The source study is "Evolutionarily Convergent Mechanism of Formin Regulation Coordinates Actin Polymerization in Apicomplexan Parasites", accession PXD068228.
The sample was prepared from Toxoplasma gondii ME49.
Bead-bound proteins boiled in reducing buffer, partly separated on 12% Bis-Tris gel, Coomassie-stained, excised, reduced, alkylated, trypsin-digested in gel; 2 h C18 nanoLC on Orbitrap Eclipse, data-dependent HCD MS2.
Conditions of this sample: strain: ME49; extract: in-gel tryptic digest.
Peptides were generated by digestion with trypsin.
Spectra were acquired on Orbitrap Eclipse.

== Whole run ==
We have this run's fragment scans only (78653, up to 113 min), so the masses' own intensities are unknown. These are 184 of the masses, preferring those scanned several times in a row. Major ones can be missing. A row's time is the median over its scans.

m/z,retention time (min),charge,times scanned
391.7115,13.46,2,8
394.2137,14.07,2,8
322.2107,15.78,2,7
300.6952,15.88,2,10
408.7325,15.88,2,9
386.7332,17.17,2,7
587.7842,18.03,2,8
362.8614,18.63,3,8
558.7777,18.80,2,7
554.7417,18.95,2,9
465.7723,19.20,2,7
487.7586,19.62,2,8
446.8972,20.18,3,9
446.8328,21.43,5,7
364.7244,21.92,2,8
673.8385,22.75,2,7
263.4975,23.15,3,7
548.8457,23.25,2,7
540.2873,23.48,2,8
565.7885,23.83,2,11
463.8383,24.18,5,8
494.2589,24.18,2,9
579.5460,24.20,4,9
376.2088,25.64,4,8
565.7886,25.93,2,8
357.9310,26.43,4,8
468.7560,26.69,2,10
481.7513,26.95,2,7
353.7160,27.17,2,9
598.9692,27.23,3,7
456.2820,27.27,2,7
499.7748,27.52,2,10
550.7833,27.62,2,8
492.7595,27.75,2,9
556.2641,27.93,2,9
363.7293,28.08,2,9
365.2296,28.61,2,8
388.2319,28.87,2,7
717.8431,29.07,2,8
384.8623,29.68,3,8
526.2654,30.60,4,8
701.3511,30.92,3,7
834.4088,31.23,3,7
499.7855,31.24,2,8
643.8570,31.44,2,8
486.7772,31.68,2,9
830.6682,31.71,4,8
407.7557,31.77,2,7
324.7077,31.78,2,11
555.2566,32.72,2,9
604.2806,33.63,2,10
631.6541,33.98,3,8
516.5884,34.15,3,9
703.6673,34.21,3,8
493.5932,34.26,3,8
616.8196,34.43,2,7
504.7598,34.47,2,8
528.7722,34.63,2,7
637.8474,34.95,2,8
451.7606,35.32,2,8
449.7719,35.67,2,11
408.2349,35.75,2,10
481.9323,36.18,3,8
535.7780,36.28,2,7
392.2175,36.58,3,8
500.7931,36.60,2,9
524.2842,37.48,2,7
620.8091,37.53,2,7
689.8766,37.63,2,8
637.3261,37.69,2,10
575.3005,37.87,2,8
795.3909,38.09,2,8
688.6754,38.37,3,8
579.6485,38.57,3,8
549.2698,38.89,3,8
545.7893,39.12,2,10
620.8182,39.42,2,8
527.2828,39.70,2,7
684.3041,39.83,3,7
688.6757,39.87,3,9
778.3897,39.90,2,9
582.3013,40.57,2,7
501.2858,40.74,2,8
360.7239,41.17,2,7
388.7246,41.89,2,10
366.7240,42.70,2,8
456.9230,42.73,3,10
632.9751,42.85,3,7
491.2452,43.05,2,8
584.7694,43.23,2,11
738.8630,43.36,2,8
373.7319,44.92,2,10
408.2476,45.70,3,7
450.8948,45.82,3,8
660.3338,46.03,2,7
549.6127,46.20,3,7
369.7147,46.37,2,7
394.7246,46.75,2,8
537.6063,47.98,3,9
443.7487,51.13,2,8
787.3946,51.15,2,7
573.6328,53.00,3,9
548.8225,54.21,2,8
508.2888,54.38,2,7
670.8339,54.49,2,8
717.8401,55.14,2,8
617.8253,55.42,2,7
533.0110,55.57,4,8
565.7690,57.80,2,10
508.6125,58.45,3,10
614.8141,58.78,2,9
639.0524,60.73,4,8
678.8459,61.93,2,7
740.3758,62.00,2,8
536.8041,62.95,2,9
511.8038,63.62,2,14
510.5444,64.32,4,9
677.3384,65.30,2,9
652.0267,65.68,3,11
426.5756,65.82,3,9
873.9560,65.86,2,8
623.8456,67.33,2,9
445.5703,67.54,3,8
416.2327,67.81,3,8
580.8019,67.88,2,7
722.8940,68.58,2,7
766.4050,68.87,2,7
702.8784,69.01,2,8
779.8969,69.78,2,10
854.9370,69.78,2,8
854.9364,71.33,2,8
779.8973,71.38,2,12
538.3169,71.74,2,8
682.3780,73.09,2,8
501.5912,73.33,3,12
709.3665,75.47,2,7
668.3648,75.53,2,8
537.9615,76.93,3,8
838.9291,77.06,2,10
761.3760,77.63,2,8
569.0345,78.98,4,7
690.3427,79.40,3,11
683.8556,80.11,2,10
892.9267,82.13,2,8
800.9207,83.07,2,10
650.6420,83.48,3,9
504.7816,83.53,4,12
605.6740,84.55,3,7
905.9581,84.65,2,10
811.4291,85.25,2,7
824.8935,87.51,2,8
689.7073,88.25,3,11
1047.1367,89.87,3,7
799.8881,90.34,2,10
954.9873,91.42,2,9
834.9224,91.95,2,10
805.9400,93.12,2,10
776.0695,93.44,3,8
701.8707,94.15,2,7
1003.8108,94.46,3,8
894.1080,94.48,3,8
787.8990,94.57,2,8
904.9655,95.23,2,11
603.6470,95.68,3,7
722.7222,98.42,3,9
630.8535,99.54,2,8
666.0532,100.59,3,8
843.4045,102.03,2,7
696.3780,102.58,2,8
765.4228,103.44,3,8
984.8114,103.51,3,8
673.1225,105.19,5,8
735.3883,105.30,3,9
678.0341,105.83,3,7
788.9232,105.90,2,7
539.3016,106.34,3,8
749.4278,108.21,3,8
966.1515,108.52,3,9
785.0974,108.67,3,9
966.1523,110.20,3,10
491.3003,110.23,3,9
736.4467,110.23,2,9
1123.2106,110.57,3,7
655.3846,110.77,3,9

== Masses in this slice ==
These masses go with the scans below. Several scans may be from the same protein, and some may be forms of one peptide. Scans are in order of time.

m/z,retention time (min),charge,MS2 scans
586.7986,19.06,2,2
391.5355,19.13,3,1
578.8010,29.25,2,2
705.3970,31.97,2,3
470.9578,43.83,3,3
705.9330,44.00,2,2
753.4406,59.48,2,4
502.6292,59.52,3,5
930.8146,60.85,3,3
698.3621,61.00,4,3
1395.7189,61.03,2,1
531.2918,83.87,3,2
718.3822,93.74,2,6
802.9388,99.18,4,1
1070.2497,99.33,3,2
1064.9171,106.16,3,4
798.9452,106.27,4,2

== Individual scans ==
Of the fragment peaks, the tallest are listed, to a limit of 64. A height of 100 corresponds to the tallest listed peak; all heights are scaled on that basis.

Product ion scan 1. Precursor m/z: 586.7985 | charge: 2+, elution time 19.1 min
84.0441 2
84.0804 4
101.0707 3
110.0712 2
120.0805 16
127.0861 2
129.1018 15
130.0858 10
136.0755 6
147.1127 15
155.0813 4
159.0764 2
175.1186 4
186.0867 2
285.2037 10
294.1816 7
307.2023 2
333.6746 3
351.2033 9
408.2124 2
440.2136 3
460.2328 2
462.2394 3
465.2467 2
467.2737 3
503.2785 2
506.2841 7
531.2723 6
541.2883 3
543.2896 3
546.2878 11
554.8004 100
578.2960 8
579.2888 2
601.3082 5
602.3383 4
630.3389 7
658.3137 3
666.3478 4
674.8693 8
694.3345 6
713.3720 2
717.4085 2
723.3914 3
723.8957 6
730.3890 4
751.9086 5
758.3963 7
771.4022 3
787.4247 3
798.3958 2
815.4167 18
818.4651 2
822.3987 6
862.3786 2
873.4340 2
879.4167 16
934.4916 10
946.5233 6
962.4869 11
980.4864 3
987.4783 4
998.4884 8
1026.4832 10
Fragment annotation: 147.1127 (y1), 294.1816 (y2), 351.2033 (y3), 460.2328 (b4), 531.2723 (b5), 694.3345 (b6), 822.3987 (b7), 879.4167 (b8), 440.2136 (b8^2+), 1026.4832 (b9), 129.1018 (y1-H2O), 130.0858 (y1-NH3), 462.2394 (y4-NH3), 467.2737 (b5-CH4SO), 630.3389 (b6-CH4SO), 758.3963 (b7-CH4SO), 815.4167 (b8-CH4SO), 962.4869 (b9-CH4SO), 285.2037 (a3), 503.2785 (a5), 998.4884 (a9), 554.8004 (p-CH4SO^2+), 84.0441 (Q-NH3 immonium), 84.0804 (K-NH3 immonium), 101.0707 (Q immonium), 120.0805 (F immonium), 136.0755 (Y immonium)
Peptide: RGVM(+15.99)AYQGFK - confident
From: Alveolin domain containing intermediate filament IMC3 (ALV3, A0A125YIN2)

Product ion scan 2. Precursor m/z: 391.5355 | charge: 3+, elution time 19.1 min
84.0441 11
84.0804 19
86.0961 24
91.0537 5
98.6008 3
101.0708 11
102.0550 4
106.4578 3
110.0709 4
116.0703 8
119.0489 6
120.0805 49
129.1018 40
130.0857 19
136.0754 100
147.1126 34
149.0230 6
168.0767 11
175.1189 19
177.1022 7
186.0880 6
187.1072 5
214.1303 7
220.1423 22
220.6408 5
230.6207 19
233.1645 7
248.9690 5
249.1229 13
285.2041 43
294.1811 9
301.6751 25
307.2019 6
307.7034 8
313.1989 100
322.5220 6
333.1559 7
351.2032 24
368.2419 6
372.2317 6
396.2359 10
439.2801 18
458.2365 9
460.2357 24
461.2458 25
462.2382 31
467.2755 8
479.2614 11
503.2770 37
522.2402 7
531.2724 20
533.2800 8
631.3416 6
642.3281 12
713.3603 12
The same neutral mass as scan 1, at another charge and at about the same time. Recurring here: that scan's b4, b5, y1, y2 and y3.
Fragment annotation: 147.1126 (y1), 294.1811 (y2), 351.2032 (y3), 479.2614 (y4), 642.3281 (y5), 713.3603 (y6), 214.1303 (b2), 313.1989 (b3), 460.2357 (b4), 230.6207 (b4^2+), 531.2724 (b5), 129.1018 (y1-H2O), 130.0857 (y1-NH3), 462.2382 (y4-NH3), 396.2359 (b4-CH4SO), 467.2755 (b5-CH4SO), 285.2041 (a3), 503.2770 (a5), 186.0880 (int. QG), 333.1559 (int. QGF), 84.0441 (Q-NH3 immonium), 84.0804 (K-NH3 immonium), 101.0708 (Q immonium), 120.0805 (F immonium), 136.0754 (Y immonium)
Peptide: RGVM(+15.99)AYQGFK - confident
From: Alveolin domain containing intermediate filament IMC3 (ALV3, A0A125YIN2)

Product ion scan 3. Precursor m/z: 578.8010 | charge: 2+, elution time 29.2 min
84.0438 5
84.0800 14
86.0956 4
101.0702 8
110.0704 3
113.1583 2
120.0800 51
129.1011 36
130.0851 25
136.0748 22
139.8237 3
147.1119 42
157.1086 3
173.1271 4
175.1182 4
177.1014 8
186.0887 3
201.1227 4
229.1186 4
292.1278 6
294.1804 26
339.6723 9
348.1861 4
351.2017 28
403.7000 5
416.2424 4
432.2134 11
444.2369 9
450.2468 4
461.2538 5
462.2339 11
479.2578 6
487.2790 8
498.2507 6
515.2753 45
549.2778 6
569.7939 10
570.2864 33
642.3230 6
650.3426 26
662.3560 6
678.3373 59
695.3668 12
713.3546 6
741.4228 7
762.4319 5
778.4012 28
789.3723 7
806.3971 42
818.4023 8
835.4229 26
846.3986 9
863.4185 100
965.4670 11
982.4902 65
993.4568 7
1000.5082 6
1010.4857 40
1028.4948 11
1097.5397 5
Against scan 1, the neutral mass is about 15.99 Da lighter. The peaks in common include scan 1's y1, y2 and y3. Moved by the same mass: scan 1's b4 to 444.2369, b5 to 515.2753, b6 to 678.3373, b7 to 806.3971, b8 to 863.4185.
Fragment annotation: 147.1119 (y1), 294.1804 (y2), 351.2017 (y3), 479.2578 (y4), 642.3230 (y5), 713.3546 (y6), 444.2369 (b4), 515.2753 (b5), 678.3373 (b6), 339.6723 (b6^2+), 806.3971 (b7), 403.7000 (b7^2+), 863.4185 (b8), 432.2134 (b8^2+), 1010.4857 (b9), 129.1011 (y1-H2O), 130.0851 (y1-NH3), 462.2339 (y4-NH3), 498.2507 (b5-NH3), 789.3723 (b7-NH3), 846.3986 (b8-NH3), 993.4568 (b9-NH3), 416.2424 (a4), 487.2790 (a5), 650.3426 (a6), 778.4012 (a7), 835.4229 (a8), 982.4902 (a9), 569.7939 (p-H2O^2+), 570.2864 (p-NH3^2+), 186.0887 (int. QG), 292.1278 (int. YQ), 84.0438 (Q-NH3 immonium), 84.0800 (K-NH3 immonium), 101.0702 (Q immonium), 120.0800 (F immonium), 136.0748 (Y immonium)
Peptide: RGVMAYQGFK - confident
From: Alveolin domain containing intermediate filament IMC3 (ALV3, A0A125YIN2)

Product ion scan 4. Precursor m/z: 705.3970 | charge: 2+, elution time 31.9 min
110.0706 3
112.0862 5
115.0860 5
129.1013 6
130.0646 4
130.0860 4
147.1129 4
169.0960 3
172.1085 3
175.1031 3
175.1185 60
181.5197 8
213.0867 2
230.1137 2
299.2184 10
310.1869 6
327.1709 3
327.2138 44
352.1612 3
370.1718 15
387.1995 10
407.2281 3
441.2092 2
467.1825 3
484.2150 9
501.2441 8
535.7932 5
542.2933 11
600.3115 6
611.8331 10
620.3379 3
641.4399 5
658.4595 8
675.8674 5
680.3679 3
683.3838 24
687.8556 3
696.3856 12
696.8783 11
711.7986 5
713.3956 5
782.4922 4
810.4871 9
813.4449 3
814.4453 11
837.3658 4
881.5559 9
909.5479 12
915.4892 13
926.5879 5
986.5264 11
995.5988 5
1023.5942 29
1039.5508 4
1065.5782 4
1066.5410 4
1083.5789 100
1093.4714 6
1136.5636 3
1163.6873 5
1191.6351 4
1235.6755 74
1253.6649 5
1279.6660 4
Fragment annotation: 175.1185 (y1), 387.1995 (y3), 501.2441 (y4), 600.3115 (y5), 713.3956 (y6), 814.4453 (y7), 915.4892 (y8), 986.5264 (y9), 1083.5789 (y10), 542.2933 (y10^2+), 620.3379 (y11^2+), 327.2138 (b3), 810.4871 (b8), 909.5479 (b9), 1023.5942 (b10), 1235.6755 (b12), 370.1718 (y3-NH3), 484.2150 (y4-NH3), 1065.5782 (y10-H2O), 1066.5410 (y10-NH3), 611.8331 (y11-NH3^2+), 1279.6660 (y12-NH3), 310.1869 (b3-NH3), 680.3679 (b7-NH3), 299.2184 (a3), 782.4922 (a8), 881.5559 (a9), 995.5988 (a10), 696.3856 (p-H2O^2+), 696.8783 (p-NH3^2+), 169.0960 (int. PA), 213.0867 (int. PD), 112.0862 (R-NH3 immonium)
Peptide: LGRPATTLVNPDR - confident
From: Alveolin domain containing intermediate filament IMC3 (ALV3, A0A125YIN2)

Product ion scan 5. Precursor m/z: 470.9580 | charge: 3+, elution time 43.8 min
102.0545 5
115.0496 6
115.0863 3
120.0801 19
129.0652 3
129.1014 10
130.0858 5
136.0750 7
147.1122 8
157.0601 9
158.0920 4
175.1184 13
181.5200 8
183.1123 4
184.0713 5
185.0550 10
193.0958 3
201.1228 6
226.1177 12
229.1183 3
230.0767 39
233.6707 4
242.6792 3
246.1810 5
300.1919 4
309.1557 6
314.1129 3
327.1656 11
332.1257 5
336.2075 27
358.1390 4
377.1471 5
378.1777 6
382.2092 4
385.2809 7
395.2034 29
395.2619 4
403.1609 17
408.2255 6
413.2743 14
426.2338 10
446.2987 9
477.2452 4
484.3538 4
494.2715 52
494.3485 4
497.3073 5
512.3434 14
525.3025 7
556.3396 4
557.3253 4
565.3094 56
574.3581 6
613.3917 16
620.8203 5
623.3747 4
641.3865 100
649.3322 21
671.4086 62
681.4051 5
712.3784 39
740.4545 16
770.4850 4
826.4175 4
Fragment annotation: 147.1122 (y1), 246.1810 (y2), 446.2987 (y4), 574.3581 (y5), 671.4086 (y6), 336.2075 (y6^2+), 556.3396 (y10^2+), 300.1919 (b2), 413.2743 (b3), 512.3434 (b4), 641.3865 (b5), 740.4545 (b6), 129.1014 (y1-H2O), 130.0858 (y1-NH3), 557.3253 (y5-NH3), 395.2619 (b3-H2O), 623.3747 (b5-H2O), 525.3025 (b9-NH3^2+), 102.0545 (a1), 385.2809 (a3), 613.3917 (a5), 309.1557 (int. PQT-H2O), 327.1656 (int. PQT), 426.2338 (int. VPQT)
Peptide: EK(+42.05)IVEVPQTVVK - probable
From: Alveolin domain containing intermediate filament IMC3 (ALV3, A0A125YIN2)

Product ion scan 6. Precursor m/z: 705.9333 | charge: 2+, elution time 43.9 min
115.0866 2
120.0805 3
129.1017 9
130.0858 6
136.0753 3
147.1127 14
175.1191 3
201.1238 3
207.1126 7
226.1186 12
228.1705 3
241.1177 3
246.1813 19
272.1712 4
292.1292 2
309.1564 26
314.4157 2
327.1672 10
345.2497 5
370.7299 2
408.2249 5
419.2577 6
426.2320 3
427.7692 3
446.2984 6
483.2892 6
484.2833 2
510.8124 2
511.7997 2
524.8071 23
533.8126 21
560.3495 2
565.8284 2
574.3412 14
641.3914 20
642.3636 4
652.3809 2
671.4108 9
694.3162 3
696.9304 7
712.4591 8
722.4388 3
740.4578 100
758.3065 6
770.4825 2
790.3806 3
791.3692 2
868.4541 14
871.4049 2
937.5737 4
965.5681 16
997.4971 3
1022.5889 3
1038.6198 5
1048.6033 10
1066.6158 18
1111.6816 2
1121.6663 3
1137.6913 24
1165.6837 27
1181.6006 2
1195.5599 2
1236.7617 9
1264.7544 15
Same neutral mass as scan 5, in a different charge state and at about the same time. The peaks in common include scan 5's b5, b6, y1, y2, y4 and y6.
Fragment annotation: 147.1127 (y1), 246.1813 (y2), 345.2497 (y3), 446.2984 (y4), 671.4108 (y6), 770.4825 (y7), 1111.6816 (y10), 641.3914 (b5), 740.4578 (b6), 370.7299 (b6^2+), 419.2577 (b7^2+), 965.5681 (b8), 483.2892 (b8^2+), 1066.6158 (b9), 533.8126 (b9^2+), 1165.6837 (b10), 1264.7544 (b11), 129.1017 (y1-H2O), 130.0858 (y1-NH3), 228.1705 (y2-H2O), 722.4388 (b6-H2O), 1048.6033 (b9-H2O), 524.8071 (b9-H2O^2+), 574.3412 (b10-H2O^2+), 712.4591 (a6), 937.5737 (a8), 1038.6198 (a9), 1137.6913 (a10), 1236.7617 (a11), 696.9304 (p-H2O^2+), 201.1238 (int. TV), 226.1186 (int. PQ), 309.1564 (int. PQT-H2O), 327.1672 (int. PQT)
Peptide: EK(+42.05)IVEVPQTVVK - probable
From: Alveolin domain containing intermediate filament IMC3 (ALV3, A0A125YIN2)

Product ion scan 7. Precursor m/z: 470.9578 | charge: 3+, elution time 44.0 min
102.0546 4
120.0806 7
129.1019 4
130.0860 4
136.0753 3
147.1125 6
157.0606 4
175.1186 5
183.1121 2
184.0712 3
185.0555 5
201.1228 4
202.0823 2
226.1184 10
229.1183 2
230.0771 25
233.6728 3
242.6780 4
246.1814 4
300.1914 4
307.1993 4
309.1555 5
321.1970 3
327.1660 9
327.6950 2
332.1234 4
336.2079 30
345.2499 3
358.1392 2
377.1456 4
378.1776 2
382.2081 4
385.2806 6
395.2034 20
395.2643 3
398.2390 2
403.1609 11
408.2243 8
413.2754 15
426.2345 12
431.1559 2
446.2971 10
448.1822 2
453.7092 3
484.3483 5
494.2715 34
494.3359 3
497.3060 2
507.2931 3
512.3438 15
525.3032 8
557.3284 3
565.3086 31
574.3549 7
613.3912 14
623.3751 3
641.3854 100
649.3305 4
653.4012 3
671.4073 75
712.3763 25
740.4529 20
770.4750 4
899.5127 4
Same neutral mass as scan 6, in a different charge state and at about the same time. Recurring here: scan 6's b5, b6, y1, y2, y3, y4, y6 and y7.
Fragment annotation: 147.1125 (y1), 246.1814 (y2), 345.2499 (y3), 446.2971 (y4), 574.3549 (y5), 671.4073 (y6), 336.2079 (y6^2+), 770.4750 (y7), 899.5127 (y8), 300.1914 (b2), 413.2754 (b3), 512.3438 (b4), 641.3854 (b5), 321.1970 (b5^2+), 740.4529 (b6), 129.1019 (y1-H2O), 130.0860 (y1-NH3), 557.3284 (y5-NH3), 653.4012 (y6-H2O), 327.6950 (y6-NH3^2+), 395.2643 (b3-H2O), 494.3359 (b4-H2O), 623.3751 (b5-H2O), 102.0546 (a1), 385.2806 (a3), 484.3483 (a4), 613.3912 (a5), 183.1121 (int. TV-H2O), 201.1228 (int. TV), 226.1184 (int. PQ), 229.1183 (int. VE), 309.1555 (int. PQT-H2O), 327.1660 (int. PQT), 426.2345 (int. VPQT), 525.3032 (int. PQTVV)
Peptide: EK(+42.05)IVEVPQTVVK - probable
From: Alveolin domain containing intermediate filament IMC3 (ALV3, A0A125YIN2)

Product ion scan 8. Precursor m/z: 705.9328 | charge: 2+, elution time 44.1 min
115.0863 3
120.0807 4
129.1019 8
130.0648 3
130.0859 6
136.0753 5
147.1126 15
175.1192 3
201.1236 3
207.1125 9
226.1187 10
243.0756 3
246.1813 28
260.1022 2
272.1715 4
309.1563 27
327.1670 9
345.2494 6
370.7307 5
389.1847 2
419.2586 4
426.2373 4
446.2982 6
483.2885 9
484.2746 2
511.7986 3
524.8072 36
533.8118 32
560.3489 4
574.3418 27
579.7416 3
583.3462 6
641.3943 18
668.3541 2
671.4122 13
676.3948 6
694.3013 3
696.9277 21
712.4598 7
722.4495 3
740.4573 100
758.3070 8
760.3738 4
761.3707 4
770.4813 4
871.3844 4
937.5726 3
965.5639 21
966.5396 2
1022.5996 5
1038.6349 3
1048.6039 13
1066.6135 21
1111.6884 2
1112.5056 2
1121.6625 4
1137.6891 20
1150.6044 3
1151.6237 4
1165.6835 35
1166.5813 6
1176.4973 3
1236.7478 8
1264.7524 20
Same neutral mass as scan 7, at another charge and at about the same time. Shared peaks include scan 7's b5, b6, y1, y2, y3, y4, y6 and y7.
Fragment annotation: 147.1126 (y1), 246.1813 (y2), 345.2494 (y3), 446.2982 (y4), 671.4122 (y6), 770.4813 (y7), 1111.6884 (y10), 641.3943 (b5), 740.4573 (b6), 370.7307 (b6^2+), 419.2586 (b7^2+), 965.5639 (b8), 483.2885 (b8^2+), 1066.6135 (b9), 533.8118 (b9^2+), 1165.6835 (b10), 583.3462 (b10^2+), 1264.7524 (b11), 129.1019 (y1-H2O), 130.0859 (y1-NH3), 722.4495 (b6-H2O), 1048.6039 (b9-H2O), 524.8072 (b9-H2O^2+), 574.3418 (b10-H2O^2+), 712.4598 (a6), 937.5726 (a8), 1137.6891 (a10), 696.9277 (p-H2O^2+), 201.1236 (int. TV), 226.1187 (int. PQ), 309.1563 (int. PQT-H2O), 327.1670 (int. PQT), 426.2373 (int. VPQT)
Peptide: EK(+42.05)IVEVPQTVVK - probable
From: Alveolin domain containing intermediate filament IMC3 (ALV3, A0A125YIN2)

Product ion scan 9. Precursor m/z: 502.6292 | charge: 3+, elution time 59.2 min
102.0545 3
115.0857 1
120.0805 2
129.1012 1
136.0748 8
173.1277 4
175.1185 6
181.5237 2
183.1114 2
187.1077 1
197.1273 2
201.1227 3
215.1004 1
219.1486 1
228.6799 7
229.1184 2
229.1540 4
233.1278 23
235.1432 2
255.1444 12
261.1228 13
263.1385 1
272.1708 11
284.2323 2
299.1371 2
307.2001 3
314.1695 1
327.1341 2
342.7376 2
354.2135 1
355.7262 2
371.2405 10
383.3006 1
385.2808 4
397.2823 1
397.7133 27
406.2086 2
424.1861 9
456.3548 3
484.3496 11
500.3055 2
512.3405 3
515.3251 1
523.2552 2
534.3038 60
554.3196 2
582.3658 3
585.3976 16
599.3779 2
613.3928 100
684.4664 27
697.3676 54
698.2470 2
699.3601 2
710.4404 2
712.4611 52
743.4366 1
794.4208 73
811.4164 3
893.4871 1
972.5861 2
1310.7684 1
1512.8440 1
Fragment annotation: 175.1185 (y1), 272.1708 (y2), 371.2405 (y3), 534.3038 (y4), 697.3676 (y5), 794.4208 (y6), 397.7133 (y6^2+), 893.4871 (y7), 284.2323 (b2), 385.2808 (b3), 484.3496 (b4), 613.3928 (b5), 307.2001 (b5^2+), 712.4611 (b6), 972.5861 (b8), 255.1444 (y2-NH3), 354.2135 (y3-NH3), 456.3548 (a4), 585.3976 (a5), 684.4664 (a6), 173.1277 (int. TV-CO), 183.1114 (int. TV-H2O), 197.1273 (int. VP), 201.1227 (int. TV), 229.1184 (int. VE), 233.1278 (int. PY-CO), 235.1432 (int. YV-CO), 261.1228 (int. PY), 263.1385 (int. YV), 299.1371 (int. YY-CO), 327.1341 (int. YY), 424.1861 (int. PYY), 500.3055 (int. K(+42.05)TVE), 523.2552 (int. VPYY), 102.0545 (E immonium), 136.0748 (Y immonium)
Peptide: IK(+42.05)TVEVPYYVPR - probable
From: Alveolin domain containing intermediate filament IMC3 (ALV3, A0A125YIN2)

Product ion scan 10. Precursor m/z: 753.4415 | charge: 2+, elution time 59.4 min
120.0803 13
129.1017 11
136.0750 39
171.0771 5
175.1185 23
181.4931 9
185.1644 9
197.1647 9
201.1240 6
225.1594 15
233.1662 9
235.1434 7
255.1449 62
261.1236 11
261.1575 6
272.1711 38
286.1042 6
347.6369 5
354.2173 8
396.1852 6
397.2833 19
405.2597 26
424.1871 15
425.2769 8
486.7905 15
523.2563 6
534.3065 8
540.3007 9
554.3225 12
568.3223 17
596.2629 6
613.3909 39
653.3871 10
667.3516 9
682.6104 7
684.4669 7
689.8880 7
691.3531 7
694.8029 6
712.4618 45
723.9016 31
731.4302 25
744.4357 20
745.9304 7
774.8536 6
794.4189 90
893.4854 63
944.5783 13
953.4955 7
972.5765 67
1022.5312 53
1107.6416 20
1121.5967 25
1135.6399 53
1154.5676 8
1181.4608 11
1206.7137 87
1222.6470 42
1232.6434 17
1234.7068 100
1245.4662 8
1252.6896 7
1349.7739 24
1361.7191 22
Same neutral mass as scan 9, in a different charge state and at about the same time. Shared peaks include scan 9's b5, b6, b8, y1, y2, y4, y6 and y7.
Fragment annotation: 175.1185 (y1), 272.1711 (y2), 534.3065 (y4), 794.4189 (y6), 893.4854 (y7), 1022.5312 (y8), 1121.5967 (y9), 1222.6470 (y10), 613.3909 (b5), 712.4618 (b6), 405.2597 (b7^2+), 972.5765 (b8), 486.7905 (b8^2+), 1135.6399 (b9), 568.3223 (b9^2+), 1234.7068 (b10), 255.1449 (y2-NH3), 354.2173 (y3-NH3), 684.4669 (a6), 944.5783 (a8), 1107.6416 (a9), 1206.7137 (a10), 744.4357 (p-H2O^2+), 201.1240 (int. TV), 261.1236 (int. PY), 424.1871 (int. PYY), 523.2563 (int. VPYY), 136.0750 (Y immonium)
Peptide: IK(+42.05)TVEVPYYVPR - probable
From: Alveolin domain containing intermediate filament IMC3 (ALV3, A0A125YIN2)

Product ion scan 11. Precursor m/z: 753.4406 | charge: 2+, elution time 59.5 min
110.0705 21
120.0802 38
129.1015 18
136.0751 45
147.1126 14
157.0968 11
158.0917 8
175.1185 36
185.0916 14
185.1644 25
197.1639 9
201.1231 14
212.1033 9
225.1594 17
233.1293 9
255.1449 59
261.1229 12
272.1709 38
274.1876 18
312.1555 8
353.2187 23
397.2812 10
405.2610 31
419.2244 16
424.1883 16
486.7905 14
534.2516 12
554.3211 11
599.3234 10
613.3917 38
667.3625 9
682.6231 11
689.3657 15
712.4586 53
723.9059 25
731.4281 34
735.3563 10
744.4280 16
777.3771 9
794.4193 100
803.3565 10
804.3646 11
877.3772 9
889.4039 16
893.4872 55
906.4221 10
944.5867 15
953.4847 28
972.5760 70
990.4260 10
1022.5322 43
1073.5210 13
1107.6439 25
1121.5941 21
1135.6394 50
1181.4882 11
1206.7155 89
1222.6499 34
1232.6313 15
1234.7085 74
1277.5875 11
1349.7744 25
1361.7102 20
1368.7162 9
The same neutral mass as scan 9, at another charge and at about the same time. Shared peaks include scan 9's b5, b6, b8, y1, y2, y6 and y7.
Fragment annotation: 175.1185 (y1), 272.1709 (y2), 794.4193 (y6), 893.4872 (y7), 1022.5322 (y8), 1121.5941 (y9), 1222.6499 (y10), 613.3917 (b5), 712.4586 (b6), 405.2610 (b7^2+), 972.5760 (b8), 486.7905 (b8^2+), 1135.6394 (b9), 1234.7085 (b10), 158.0917 (y1-NH3), 255.1449 (y2-NH3), 944.5867 (a8), 1107.6439 (a9), 1206.7155 (a10), 744.4280 (p-H2O^2+), 201.1231 (int. TV), 233.1293 (int. PY-CO), 261.1229 (int. PY), 424.1883 (int. PYY), 136.0751 (Y immonium)
Peptide: IK(+42.05)TVEVPYYVPR - probable
From: Alveolin domain containing intermediate filament IMC3 (ALV3, A0A125YIN2)

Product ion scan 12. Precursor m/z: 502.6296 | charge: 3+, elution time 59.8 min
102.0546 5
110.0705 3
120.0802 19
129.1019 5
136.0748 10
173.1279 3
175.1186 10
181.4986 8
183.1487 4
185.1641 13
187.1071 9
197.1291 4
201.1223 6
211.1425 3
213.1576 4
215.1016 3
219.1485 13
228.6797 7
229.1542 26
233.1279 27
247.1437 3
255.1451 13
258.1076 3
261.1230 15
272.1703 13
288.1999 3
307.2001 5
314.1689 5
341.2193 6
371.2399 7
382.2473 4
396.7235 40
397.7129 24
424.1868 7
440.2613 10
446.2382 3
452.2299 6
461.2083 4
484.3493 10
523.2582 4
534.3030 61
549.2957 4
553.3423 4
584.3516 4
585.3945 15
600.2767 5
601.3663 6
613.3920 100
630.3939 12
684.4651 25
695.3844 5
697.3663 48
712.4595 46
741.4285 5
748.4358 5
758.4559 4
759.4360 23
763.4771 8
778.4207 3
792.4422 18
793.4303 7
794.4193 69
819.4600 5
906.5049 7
Same neutral mass as scan 11, at another charge and at about the same time. Shared peaks include scan 11's b5, b6, y1, y2 and y6.
Fragment annotation: 175.1186 (y1), 272.1703 (y2), 371.2399 (y3), 534.3030 (y4), 697.3663 (y5), 794.4193 (y6), 397.7129 (y6^2+), 484.3493 (b4), 613.3920 (b5), 307.2001 (b5^2+), 712.4595 (b6), 255.1451 (y2-NH3), 585.3945 (a5), 684.4651 (a6), 173.1279 (int. TV-CO), 197.1291 (int. VP), 201.1223 (int. TV), 233.1279 (int. PY-CO), 261.1230 (int. PY), 424.1868 (int. PYY), 523.2582 (int. VPYY), 102.0546 (E immonium), 136.0748 (Y immonium)
Peptide: IK(+42.05)TVEVPYYVPR - probable
From: Alveolin domain containing intermediate filament IMC3 (ALV3, A0A125YIN2)

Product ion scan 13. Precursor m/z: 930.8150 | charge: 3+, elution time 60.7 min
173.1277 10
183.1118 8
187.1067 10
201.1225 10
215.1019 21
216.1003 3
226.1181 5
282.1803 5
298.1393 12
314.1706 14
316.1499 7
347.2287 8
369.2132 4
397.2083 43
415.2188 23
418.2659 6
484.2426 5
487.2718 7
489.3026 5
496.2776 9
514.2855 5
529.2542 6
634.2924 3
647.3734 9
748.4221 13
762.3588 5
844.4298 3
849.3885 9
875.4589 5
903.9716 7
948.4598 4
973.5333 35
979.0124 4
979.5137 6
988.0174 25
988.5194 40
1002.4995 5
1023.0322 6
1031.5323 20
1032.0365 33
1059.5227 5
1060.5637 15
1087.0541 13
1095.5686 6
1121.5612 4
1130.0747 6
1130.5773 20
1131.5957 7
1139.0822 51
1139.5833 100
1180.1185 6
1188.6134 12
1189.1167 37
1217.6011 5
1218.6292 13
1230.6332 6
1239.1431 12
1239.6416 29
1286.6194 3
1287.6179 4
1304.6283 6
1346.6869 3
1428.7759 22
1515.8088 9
Fragment annotation: 347.2287 (y3), 418.2659 (y4), 489.3026 (y5), 647.3734 (y7), 748.4221 (y8), 973.5333 (y10), 487.2718 (y10^2+), 1060.5637 (y11), 1131.5957 (y12), 1218.6292 (y13), 1428.7759 (y15), 1515.8088 (y16), 875.4589 (y18^2+), 903.9716 (y19^2+), 988.0174 (y21^2+), 1031.5323 (y22^2+), 1095.5686 (y23^2+), 1139.0822 (y24^2+), 1188.6134 (y25^2+), 1239.1431 (y26^2+), 215.1019 (b2), 314.1706 (b3), 415.2188 (b4), 514.2855 (b5), 201.1225 (y4-NH3^2+), 979.0124 (y21-H2O^2+), 979.5137 (y21-NH3^2+), 1023.0322 (y22-NH3^2+), 1087.0541 (y23-NH3^2+), 1130.0747 (y24-H2O^2+), 1130.5773 (y24-NH3^2+), 1230.6332 (y26-NH3^2+), 397.2083 (b4-H2O), 496.2776 (b5-H2O), 1121.5612 (b12-NH3), 187.1067 (a2), 226.1181 (int. PQ), 298.1393 (int. DVT-H2O), 316.1499 (int. DVT), 369.2132 (int. PLSA), 988.5194 (y21^2+ isotope), 1032.0365 (y22^2+ isotope), 1139.5833 (y24^2+ isotope), 1239.6416 (y26^2+ isotope)
Peptide: VDVTVSQSPAGPHSPLSASPQTGTAASLK - confident
From: Alveolin domain containing intermediate filament IMC3 (ALV3, A0A125YIN2)

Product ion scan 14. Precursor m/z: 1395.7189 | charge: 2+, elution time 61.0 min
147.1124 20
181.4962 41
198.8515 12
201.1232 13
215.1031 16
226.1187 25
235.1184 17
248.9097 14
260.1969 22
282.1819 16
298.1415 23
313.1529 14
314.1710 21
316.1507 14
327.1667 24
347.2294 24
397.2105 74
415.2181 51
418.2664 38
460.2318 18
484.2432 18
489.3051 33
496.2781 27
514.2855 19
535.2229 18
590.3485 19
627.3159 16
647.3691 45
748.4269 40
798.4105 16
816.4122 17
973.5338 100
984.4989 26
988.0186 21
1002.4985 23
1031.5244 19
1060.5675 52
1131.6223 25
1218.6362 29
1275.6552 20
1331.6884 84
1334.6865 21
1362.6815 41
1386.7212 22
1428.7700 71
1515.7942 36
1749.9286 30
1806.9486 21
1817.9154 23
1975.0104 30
The same neutral mass as scan 13, at another charge and at about the same time. The peaks in common include that scan's y8, y10, y11, y13, y15, y16, y21^2+ and y22^2+.
Fragment annotation: 147.1124 (y1), 260.1969 (y2), 347.2294 (y3), 418.2664 (y4), 489.3051 (y5), 590.3485 (y6), 647.3691 (y7), 748.4269 (y8), 973.5338 (y10), 1060.5675 (y11), 1131.6223 (y12), 1218.6362 (y13), 1428.7700 (y15), 1515.7942 (y16), 1749.9286 (y18), 1806.9486 (y19), 1975.0104 (y21), 988.0186 (y21^2+), 1031.5244 (y22^2+), 215.1031 (b2), 314.1710 (b3), 415.2181 (b4), 514.2855 (b5), 816.4122 (b8), 984.4989 (b10), 1275.6552 (b13), 1362.6815 (b14), 1817.9154 (b19), 397.2105 (b4-H2O), 496.2781 (b5-H2O), 798.4105 (b8-H2O), 1386.7212 (p-H2O^2+), 201.1232 (int. VT), 226.1187 (int. PQ), 235.1184 (int. PH), 298.1415 (int. DVT-H2O), 313.1529 (int. QSP), 316.1507 (int. DVT), 327.1667 (int. PQT), 460.2318 (int. PAGPH)
Peptide: VDVTVSQSPAGPHSPLSASPQTGTAASLK - confident
From: Alveolin domain containing intermediate filament IMC3 (ALV3, A0A125YIN2)

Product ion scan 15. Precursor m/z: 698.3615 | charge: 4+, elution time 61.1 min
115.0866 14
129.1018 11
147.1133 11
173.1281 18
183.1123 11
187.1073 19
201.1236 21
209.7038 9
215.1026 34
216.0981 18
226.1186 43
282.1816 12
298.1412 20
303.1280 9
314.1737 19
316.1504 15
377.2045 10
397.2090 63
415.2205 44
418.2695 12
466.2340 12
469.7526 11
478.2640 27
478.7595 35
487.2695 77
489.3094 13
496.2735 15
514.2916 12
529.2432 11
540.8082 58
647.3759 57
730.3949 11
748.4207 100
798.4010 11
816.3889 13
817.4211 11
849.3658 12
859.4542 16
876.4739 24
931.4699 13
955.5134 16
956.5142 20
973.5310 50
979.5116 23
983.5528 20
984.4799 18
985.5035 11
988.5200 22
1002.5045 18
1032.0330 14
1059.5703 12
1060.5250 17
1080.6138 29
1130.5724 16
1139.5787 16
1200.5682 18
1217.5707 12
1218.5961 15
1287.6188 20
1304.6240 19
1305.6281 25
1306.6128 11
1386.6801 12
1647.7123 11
Same neutral mass as scan 13, in a different charge state and at about the same time. Recurring here: that scan's b4, b5, y4, y5, y7, y8, y10 and y10^2+.
Fragment annotation: 147.1133 (y1), 418.2695 (y4), 489.3094 (y5), 647.3759 (y7), 748.4207 (y8), 876.4739 (y9), 973.5310 (y10), 487.2695 (y10^2+), 859.4542 (y27^3+), 215.1026 (b2), 314.1737 (b3), 415.2205 (b4), 514.2916 (b5), 129.1018 (y1-H2O), 201.1236 (y4-NH3^2+), 730.3949 (y8-H2O), 955.5134 (y10-H2O), 956.5142 (y10-NH3), 478.2640 (y10-H2O^2+), 478.7595 (y10-NH3^2+), 979.5116 (y21-NH3^2+), 1130.5724 (y24-NH3^2+), 397.2090 (b4-H2O), 496.2735 (b5-H2O), 798.4010 (b8-H2O), 187.1073 (a2), 216.0981 (int. SQ), 226.1186 (int. PQ), 298.1412 (int. DVT-H2O), 316.1504 (int. DVT)
Peptide: VDVTVSQSPAGPHSPLSASPQTGTAASLK - probable
From: Alveolin domain containing intermediate filament IMC3 (ALV3, A0A125YIN2)

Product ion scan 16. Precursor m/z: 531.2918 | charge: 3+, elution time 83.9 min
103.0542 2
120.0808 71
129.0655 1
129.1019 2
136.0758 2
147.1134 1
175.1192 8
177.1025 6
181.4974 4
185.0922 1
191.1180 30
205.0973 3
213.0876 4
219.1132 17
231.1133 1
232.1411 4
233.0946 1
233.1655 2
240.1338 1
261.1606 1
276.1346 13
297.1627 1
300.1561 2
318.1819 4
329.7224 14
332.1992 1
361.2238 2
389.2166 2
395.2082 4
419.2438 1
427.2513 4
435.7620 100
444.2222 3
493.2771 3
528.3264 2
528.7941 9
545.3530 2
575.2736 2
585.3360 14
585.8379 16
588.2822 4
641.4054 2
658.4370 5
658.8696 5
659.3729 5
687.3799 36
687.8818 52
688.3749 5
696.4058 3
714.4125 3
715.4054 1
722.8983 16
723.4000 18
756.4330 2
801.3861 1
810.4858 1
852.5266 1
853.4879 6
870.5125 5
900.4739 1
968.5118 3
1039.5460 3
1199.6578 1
Fragment annotation: 175.1192 (y1), 545.3530 (y4), 658.4370 (y5), 329.7224 (y5^2+), 870.5125 (y7), 435.7620 (y7^2+), 493.2771 (y8^2+), 528.7941 (y9^2+), 585.3360 (y10^2+), 658.8696 (y11^2+), 687.3799 (y12^2+), 722.8983 (y13^2+), 219.1132 (b2), 276.1346 (b3), 528.3264 (y4-NH3), 641.4054 (y5-NH3), 756.4330 (y6-NH3), 853.4879 (y7-NH3), 427.2513 (y7-NH3^2+), 968.5118 (y8-NH3), 1039.5460 (y9-NH3), 191.1180 (a2), 129.0655 (int. AG), 177.1025 (int. GF-CO), 185.0922 (int. DP-CO), 205.0973 (int. GF), 213.0876 (int. DP), 233.1655 (int. FL-CO), 261.1606 (int. FL), 300.1561 (int. LAD), 318.1819 (int. GFL), 332.1992 (int. FLA), 389.2166 (int. AGFL), 696.4058 (int. PDILTR), 120.0808 (F immonium), 585.8379 (y10^2+ isotope), 659.3729 (y11^2+ isotope), 687.8818 (y12^2+ isotope), 723.4000 (y13^2+ isotope)
Peptide: FAGFLADPDILTRR - confident
From: Alveolin domain containing intermediate filament IMC3 (ALV3, A0A125YIN2)

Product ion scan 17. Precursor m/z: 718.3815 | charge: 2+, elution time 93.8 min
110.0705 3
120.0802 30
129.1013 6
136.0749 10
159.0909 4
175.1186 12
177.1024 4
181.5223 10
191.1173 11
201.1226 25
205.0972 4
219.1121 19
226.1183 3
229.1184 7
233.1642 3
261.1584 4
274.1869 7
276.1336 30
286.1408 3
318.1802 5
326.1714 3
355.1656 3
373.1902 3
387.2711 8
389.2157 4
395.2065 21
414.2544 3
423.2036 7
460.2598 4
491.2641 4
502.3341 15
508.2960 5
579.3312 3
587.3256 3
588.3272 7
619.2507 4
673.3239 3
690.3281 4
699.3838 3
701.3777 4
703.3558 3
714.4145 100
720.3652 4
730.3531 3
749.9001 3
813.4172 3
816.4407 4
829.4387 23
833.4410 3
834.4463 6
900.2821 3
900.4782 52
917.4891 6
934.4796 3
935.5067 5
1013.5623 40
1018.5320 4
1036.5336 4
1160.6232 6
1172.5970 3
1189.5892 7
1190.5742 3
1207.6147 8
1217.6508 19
Compared with scan 16, the neutral mass is about 156.11 Da lighter. Recurring here: that scan's b2, b3 and y1. Moved by the same mass: that scan's y5 to 502.3341 (y4 here), y7 to 714.4145 (y6 here).
Fragment annotation: 175.1186 (y1), 502.3341 (y4), 714.4145 (y6), 829.4387 (y7), 900.4782 (y8), 1013.5623 (y9), 1160.6232 (y10), 1217.6508 (y11), 219.1121 (b2), 276.1336 (b3), 423.2036 (b4), 191.1173 (a2), 395.2065 (a4), 177.1024 (int. GF-CO), 201.1226 (int. DI-CO), 205.0972 (int. GF), 229.1184 (int. DI), 233.1642 (int. FL-CO), 261.1584 (int. FL), 318.1802 (int. GFL), 326.1714 (int. PDI), 389.2157 (int. AGFL), 120.0802 (F immonium)
Peptide: FAGFLADPDILTR - confident
From: Alveolin domain containing intermediate filament IMC3 (ALV3, A0A125YIN2)

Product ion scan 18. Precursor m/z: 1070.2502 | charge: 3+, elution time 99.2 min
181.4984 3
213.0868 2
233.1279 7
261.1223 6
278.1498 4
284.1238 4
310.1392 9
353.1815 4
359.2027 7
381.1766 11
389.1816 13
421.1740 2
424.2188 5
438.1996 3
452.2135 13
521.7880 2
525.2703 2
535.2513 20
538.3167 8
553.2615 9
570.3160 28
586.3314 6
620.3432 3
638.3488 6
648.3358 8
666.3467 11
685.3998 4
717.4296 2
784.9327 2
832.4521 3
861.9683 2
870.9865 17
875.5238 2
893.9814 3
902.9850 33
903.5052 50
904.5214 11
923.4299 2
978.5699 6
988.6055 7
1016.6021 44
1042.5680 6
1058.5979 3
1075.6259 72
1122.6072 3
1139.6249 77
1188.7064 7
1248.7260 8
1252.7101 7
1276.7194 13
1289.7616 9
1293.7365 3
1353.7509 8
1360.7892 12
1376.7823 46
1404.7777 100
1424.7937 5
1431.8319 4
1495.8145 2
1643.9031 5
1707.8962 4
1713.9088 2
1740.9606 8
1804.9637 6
Fragment annotation: 359.2027 (y3), 586.3314 (y6), 685.3998 (y7), 1042.5680 (y10), 521.7880 (y10^2+), 1139.6249 (y11), 570.3160 (y11^2+), 1252.7101 (y12), 1353.7509 (y13), 1424.7937 (y14), 1707.8962 (y17), 1804.9637 (y18), 902.9850 (y18^2+), 1016.6021 (b8), 1276.7194 (b10), 1404.7777 (b11), 1713.9088 (b14), 978.5699 (y10-CH4SO), 1075.6259 (y11-CH4SO), 1122.6072 (y11-NH3), 538.3167 (y11-CH4SO^2+), 1188.7064 (y12-CH4SO), 1289.7616 (y13-CH4SO), 1360.7892 (y14-CH4SO), 1431.8319 (y15-CH4SO), 1643.9031 (y17-CH4SO), 1740.9606 (y18-CH4SO), 870.9865 (y18-CH4SO^2+), 893.9814 (y18-H2O^2+), 988.6055 (a8), 1248.7260 (a10), 1376.7823 (a11), 213.0868 (int. PD), 233.1279 (int. PY-CO), 261.1223 (int. PY), 284.1238 (int. PDA), 310.1392 (int. PPD), 381.1766 (int. PPDA), 389.1816 (int. PYQ), 438.1996 (int. QPPD), 452.2135 (int. PPDAA), 553.2615 (int. PPDAAT)
Peptide: YVEK(+42.05)VIEIPYQPPDAATLPPLM(+15.99)VGGLPSR - likely
From: Alveolin domain containing intermediate filament IMC3 (ALV3, A0A125YIN2), if the peptide is right

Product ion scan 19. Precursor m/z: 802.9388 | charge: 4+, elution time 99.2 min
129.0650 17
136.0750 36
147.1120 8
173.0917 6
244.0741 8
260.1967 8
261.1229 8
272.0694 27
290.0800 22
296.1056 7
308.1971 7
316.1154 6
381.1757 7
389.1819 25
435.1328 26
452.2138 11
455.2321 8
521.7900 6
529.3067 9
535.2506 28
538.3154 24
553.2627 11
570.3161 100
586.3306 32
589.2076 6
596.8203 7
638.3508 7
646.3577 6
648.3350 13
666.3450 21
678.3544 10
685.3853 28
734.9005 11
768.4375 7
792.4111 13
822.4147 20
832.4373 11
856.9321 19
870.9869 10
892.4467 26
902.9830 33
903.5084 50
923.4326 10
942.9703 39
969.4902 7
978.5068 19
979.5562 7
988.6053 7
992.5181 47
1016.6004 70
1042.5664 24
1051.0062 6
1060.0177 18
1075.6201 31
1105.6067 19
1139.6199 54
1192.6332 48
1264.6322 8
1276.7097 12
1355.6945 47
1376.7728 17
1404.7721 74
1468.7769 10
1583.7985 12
Fragment annotation: 529.3067 (y5), 586.3306 (y6), 832.4373 (y8), 1042.5664 (y10), 521.7900 (y10^2+), 1139.6199 (y11), 570.3161 (y11^2+), 902.9830 (y18^2+), 903.5084 (b7), 1016.6004 (b8), 1276.7097 (b10), 1404.7721 (b11), 768.4375 (y8-CH4SO), 1075.6201 (y11-CH4SO), 538.3154 (y11-CH4SO^2+), 870.9869 (y18-CH4SO^2+), 988.6053 (a8), 1376.7728 (a11), 308.1971 (int. LPP), 381.1757 (int. PPDA), 389.1819 (int. PYQ), 452.2138 (int. PPDAA), 455.2321 (int. PPLM(+15.99)), 553.2627 (int. PPDAAT), 136.0750 (Y immonium)
Peptide: YVEK(+42.05)VIEIPYQPPDAATLPPLM(+15.99)VGGLPSR - unlikely
From: Alveolin domain containing intermediate filament IMC3 (ALV3, A0A125YIN2), if the peptide is right

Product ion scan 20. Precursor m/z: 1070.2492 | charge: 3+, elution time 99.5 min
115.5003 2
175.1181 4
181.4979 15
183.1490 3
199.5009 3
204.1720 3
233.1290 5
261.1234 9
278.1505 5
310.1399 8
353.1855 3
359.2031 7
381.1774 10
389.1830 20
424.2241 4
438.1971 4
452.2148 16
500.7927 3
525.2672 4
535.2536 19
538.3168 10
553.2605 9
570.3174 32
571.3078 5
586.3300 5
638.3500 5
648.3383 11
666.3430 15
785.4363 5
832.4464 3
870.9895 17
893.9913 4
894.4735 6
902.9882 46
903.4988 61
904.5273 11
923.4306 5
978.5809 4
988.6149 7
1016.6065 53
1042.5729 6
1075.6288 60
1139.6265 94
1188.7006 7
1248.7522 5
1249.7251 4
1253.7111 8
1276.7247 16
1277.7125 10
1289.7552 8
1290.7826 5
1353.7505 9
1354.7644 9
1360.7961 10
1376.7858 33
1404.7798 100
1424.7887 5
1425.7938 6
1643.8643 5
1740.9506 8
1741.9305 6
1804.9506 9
Fragment annotation: 175.1181 (y1), 359.2031 (y3), 586.3300 (y6), 832.4464 (y8), 1042.5729 (y10), 1139.6265 (y11), 570.3174 (y11^2+), 1353.7505 (y13), 1424.7887 (y14), 1804.9506 (y18), 902.9882 (y18^2+), 1016.6065 (b8), 1276.7247 (b10), 1404.7798 (b11), 1425.7938 (b26^2+), 978.5809 (y10-CH4SO), 1075.6288 (y11-CH4SO), 538.3168 (y11-CH4SO^2+), 1289.7552 (y13-CH4SO), 1360.7961 (y14-CH4SO), 870.9895 (y18-CH4SO^2+), 893.9913 (y18-H2O^2+), 894.4735 (y18-NH3^2+), 988.6149 (a8), 1376.7858 (a11), 233.1290 (int. PY-CO), 261.1234 (int. PY), 310.1399 (int. PPD), 381.1774 (int. PPDA), 389.1830 (int. PYQ), 438.1971 (int. QPPD), 452.2148 (int. PPDAA), 553.2605 (int. PPDAAT), 1354.7644 (y13 isotope)
Peptide: YVEK(+42.05)VIEIPYQPPDAATLPPLM(+15.99)VGGLPSR - unlikely
From: Alveolin domain containing intermediate filament IMC3 (ALV3, A0A125YIN2), if the peptide is right

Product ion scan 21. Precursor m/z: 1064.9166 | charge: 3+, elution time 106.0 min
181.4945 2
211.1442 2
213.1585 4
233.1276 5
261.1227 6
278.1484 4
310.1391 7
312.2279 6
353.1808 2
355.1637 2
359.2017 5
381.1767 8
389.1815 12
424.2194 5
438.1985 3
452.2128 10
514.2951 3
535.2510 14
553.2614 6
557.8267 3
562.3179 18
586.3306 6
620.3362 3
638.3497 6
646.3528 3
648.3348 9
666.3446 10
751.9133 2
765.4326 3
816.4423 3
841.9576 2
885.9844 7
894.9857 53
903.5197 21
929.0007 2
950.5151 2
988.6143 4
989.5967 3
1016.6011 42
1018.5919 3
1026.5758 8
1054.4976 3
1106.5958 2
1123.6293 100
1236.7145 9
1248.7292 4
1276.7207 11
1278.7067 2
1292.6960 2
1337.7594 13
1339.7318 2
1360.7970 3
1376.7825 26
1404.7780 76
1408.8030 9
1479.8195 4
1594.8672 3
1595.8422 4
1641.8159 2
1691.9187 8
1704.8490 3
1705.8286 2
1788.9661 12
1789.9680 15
Fragment annotation: 359.2017 (y3), 586.3306 (y6), 816.4423 (y8), 1026.5758 (y10), 1123.6293 (y11), 1236.7145 (y12), 1337.7594 (y13), 1408.8030 (y14), 1594.8672 (y16), 1691.9187 (y17), 1788.9661 (y18), 894.9857 (y18^2+), 562.3179 (b4), 903.5197 (b7), 1016.6011 (b8), 1276.7207 (b10), 1404.7780 (b11), 1106.5958 (y11-NH3), 885.9844 (y18-H2O^2+), 988.6143 (a8), 1248.7292 (a10), 1376.7825 (a11), 211.1442 (int. IP), 213.1585 (int. VI), 233.1276 (int. PY-CO), 261.1227 (int. PY), 310.1391 (int. PPD), 355.1637 (int. PDAA), 381.1767 (int. PPDA), 389.1815 (int. PYQ), 438.1985 (int. QPPD), 452.2128 (int. PPDAA), 553.2614 (int. PPDAAT), 1789.9680 (y18 isotope)
Peptide: YVEK(+42.05)VIEIPYQPPDAATLPPLMVGGLPSR - possible
From: Alveolin domain containing intermediate filament IMC3 (ALV3, A0A125YIN2), if the peptide is right

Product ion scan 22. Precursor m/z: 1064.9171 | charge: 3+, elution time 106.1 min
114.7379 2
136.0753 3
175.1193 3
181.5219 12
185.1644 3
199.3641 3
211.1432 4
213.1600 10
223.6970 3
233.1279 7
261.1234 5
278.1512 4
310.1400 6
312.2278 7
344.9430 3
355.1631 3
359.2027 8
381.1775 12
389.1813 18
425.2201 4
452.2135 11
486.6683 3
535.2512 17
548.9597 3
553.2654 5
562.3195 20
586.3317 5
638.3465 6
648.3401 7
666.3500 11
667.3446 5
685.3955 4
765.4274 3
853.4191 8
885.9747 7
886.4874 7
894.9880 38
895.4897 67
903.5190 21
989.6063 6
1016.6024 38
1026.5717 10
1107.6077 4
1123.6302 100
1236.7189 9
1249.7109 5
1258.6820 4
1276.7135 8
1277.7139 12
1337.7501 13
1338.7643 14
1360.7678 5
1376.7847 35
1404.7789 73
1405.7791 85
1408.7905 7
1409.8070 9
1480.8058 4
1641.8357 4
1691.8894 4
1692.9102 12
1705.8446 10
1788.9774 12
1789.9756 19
Fragment annotation: 175.1193 (y1), 359.2027 (y3), 586.3317 (y6), 685.3955 (y7), 1026.5717 (y10), 1123.6302 (y11), 1236.7189 (y12), 1337.7501 (y13), 1408.7905 (y14), 1691.8894 (y17), 1788.9774 (y18), 894.9880 (y18^2+), 562.3195 (b4), 903.5190 (b7), 1016.6024 (b8), 1276.7135 (b10), 1404.7789 (b11), 885.9747 (y18-H2O^2+), 886.4874 (b7-NH3), 1376.7847 (a11), 185.1644 (int. VI-CO), 211.1432 (int. IP), 213.1600 (int. VI), 233.1279 (int. PY-CO), 261.1234 (int. PY), 310.1400 (int. PPD), 355.1631 (int. PDAA), 381.1775 (int. PPDA), 389.1813 (int. PYQ), 452.2135 (int. PPDAA), 553.2654 (int. PPDAAT), 136.0753 (Y immonium), 895.4897 (y18^2+ isotope), 1277.7139 (b10 isotope), 1338.7643 (y13 isotope), 1405.7791 (b11 isotope), 1789.9756 (y18 isotope)
Peptide: YVEK(+42.05)VIEIPYQPPDAATLPPLMVGGLPSR - likely
From: Alveolin domain containing intermediate filament IMC3 (ALV3, A0A125YIN2), if the peptide is right

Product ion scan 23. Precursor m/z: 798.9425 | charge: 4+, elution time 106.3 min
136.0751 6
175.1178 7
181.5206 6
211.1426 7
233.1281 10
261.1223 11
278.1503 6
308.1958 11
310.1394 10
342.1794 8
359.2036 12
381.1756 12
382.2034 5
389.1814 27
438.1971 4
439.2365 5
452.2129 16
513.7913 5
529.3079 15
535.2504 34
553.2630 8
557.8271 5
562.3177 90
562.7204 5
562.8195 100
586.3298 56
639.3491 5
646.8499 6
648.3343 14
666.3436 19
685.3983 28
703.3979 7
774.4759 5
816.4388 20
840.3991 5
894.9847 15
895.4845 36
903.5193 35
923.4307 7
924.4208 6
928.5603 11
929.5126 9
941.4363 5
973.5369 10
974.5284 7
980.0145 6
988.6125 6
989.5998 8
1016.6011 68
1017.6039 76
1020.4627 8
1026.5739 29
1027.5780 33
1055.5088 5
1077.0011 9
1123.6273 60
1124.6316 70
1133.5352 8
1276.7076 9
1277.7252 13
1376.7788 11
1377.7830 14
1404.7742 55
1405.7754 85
Fragment annotation: 175.1178 (y1), 359.2036 (y3), 529.3079 (y5), 586.3298 (y6), 685.3983 (y7), 816.4388 (y8), 1026.5739 (y10), 513.7913 (y10^2+), 1123.6273 (y11), 894.9847 (y18^2+), 562.3177 (b4), 774.4759 (b6), 903.5193 (b7), 1016.6011 (b8), 1276.7076 (b10), 1404.7742 (b11), 342.1794 (y3-NH3), 988.6125 (a8), 1376.7788 (a11), 211.1426 (int. IP), 233.1281 (int. PY-CO), 261.1223 (int. PY), 308.1958 (int. LPP), 310.1394 (int. PPD), 381.1756 (int. PPDA), 389.1814 (int. PYQ), 438.1971 (int. QPPD), 439.2365 (int. PPLM), 452.2129 (int. PPDAA), 553.2630 (int. PPDAAT), 136.0751 (Y immonium), 1017.6039 (b8 isotope), 1027.5780 (y10 isotope), 1124.6316 (y11 isotope), 1377.7830 (a11 isotope), 1405.7754 (b11 isotope)
Peptide: YVEK(+42.05)VIEIPYQPPDAATLPPLMVGGLPSR - possible
From: Alveolin domain containing intermediate filament IMC3 (ALV3, A0A125YIN2), if the peptide is right

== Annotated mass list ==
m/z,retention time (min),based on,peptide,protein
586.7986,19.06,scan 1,RGVM(+15.99)AYQGFK,ALV3
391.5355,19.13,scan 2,RGVM(+15.99)AYQGFK,ALV3
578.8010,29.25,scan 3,RGVMAYQGFK,ALV3
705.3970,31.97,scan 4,LGRPATTLVNPDR,ALV3
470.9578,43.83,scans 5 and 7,EK(+42.05)IVEVPQTVVK,ALV3
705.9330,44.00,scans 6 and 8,EK(+42.05)IVEVPQTVVK,ALV3
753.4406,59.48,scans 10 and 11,IK(+42.05)TVEVPYYVPR,ALV3
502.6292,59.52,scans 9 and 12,IK(+42.05)TVEVPYYVPR,ALV3
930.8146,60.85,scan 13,VDVTVSQSPAGPHSPLSASPQTGTAASLK,ALV3
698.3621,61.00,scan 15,VDVTVSQSPAGPHSPLSASPQTGTAASLK,ALV3
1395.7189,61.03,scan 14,VDVTVSQSPAGPHSPLSASPQTGTAASLK,ALV3
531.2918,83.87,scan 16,FAGFLADPDILTRR,ALV3
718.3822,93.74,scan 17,FAGFLADPDILTR,ALV3
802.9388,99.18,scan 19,YVEK(+42.05)VIEIPYQPPDAATLPPLM(+15.99)VGGLPSR (only a guess),"ALV3, if the peptide is right"
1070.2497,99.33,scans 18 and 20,YVEK(+42.05)VIEIPYQPPDAATLPPLM(+15.99)VGGLPSR (uncertain),"ALV3, if the peptide is right"
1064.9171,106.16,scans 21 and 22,YVEK(+42.05)VIEIPYQPPDAATLPPLMVGGLPSR (uncertain),"ALV3, if the peptide is right"
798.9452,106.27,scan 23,YVEK(+42.05)VIEIPYQPPDAATLPPLMVGGLPSR (only a guess),"ALV3, if the peptide is right"

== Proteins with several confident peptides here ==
- Scans 1, 2, 3, 4, 5, 6, 7, 8, 9, 10, 11, 12, 13, 14, 15, 16 and 17: 7 peptides of Alveolin domain containing intermediate filament IMC3 (ALV3, A0A125YIN2). These scans cover residues 239-250, 255-266, 325-366 and 430-452 of its 538 residues. Scans 18, 19, 20, 21, 22 and 23 may belong here too.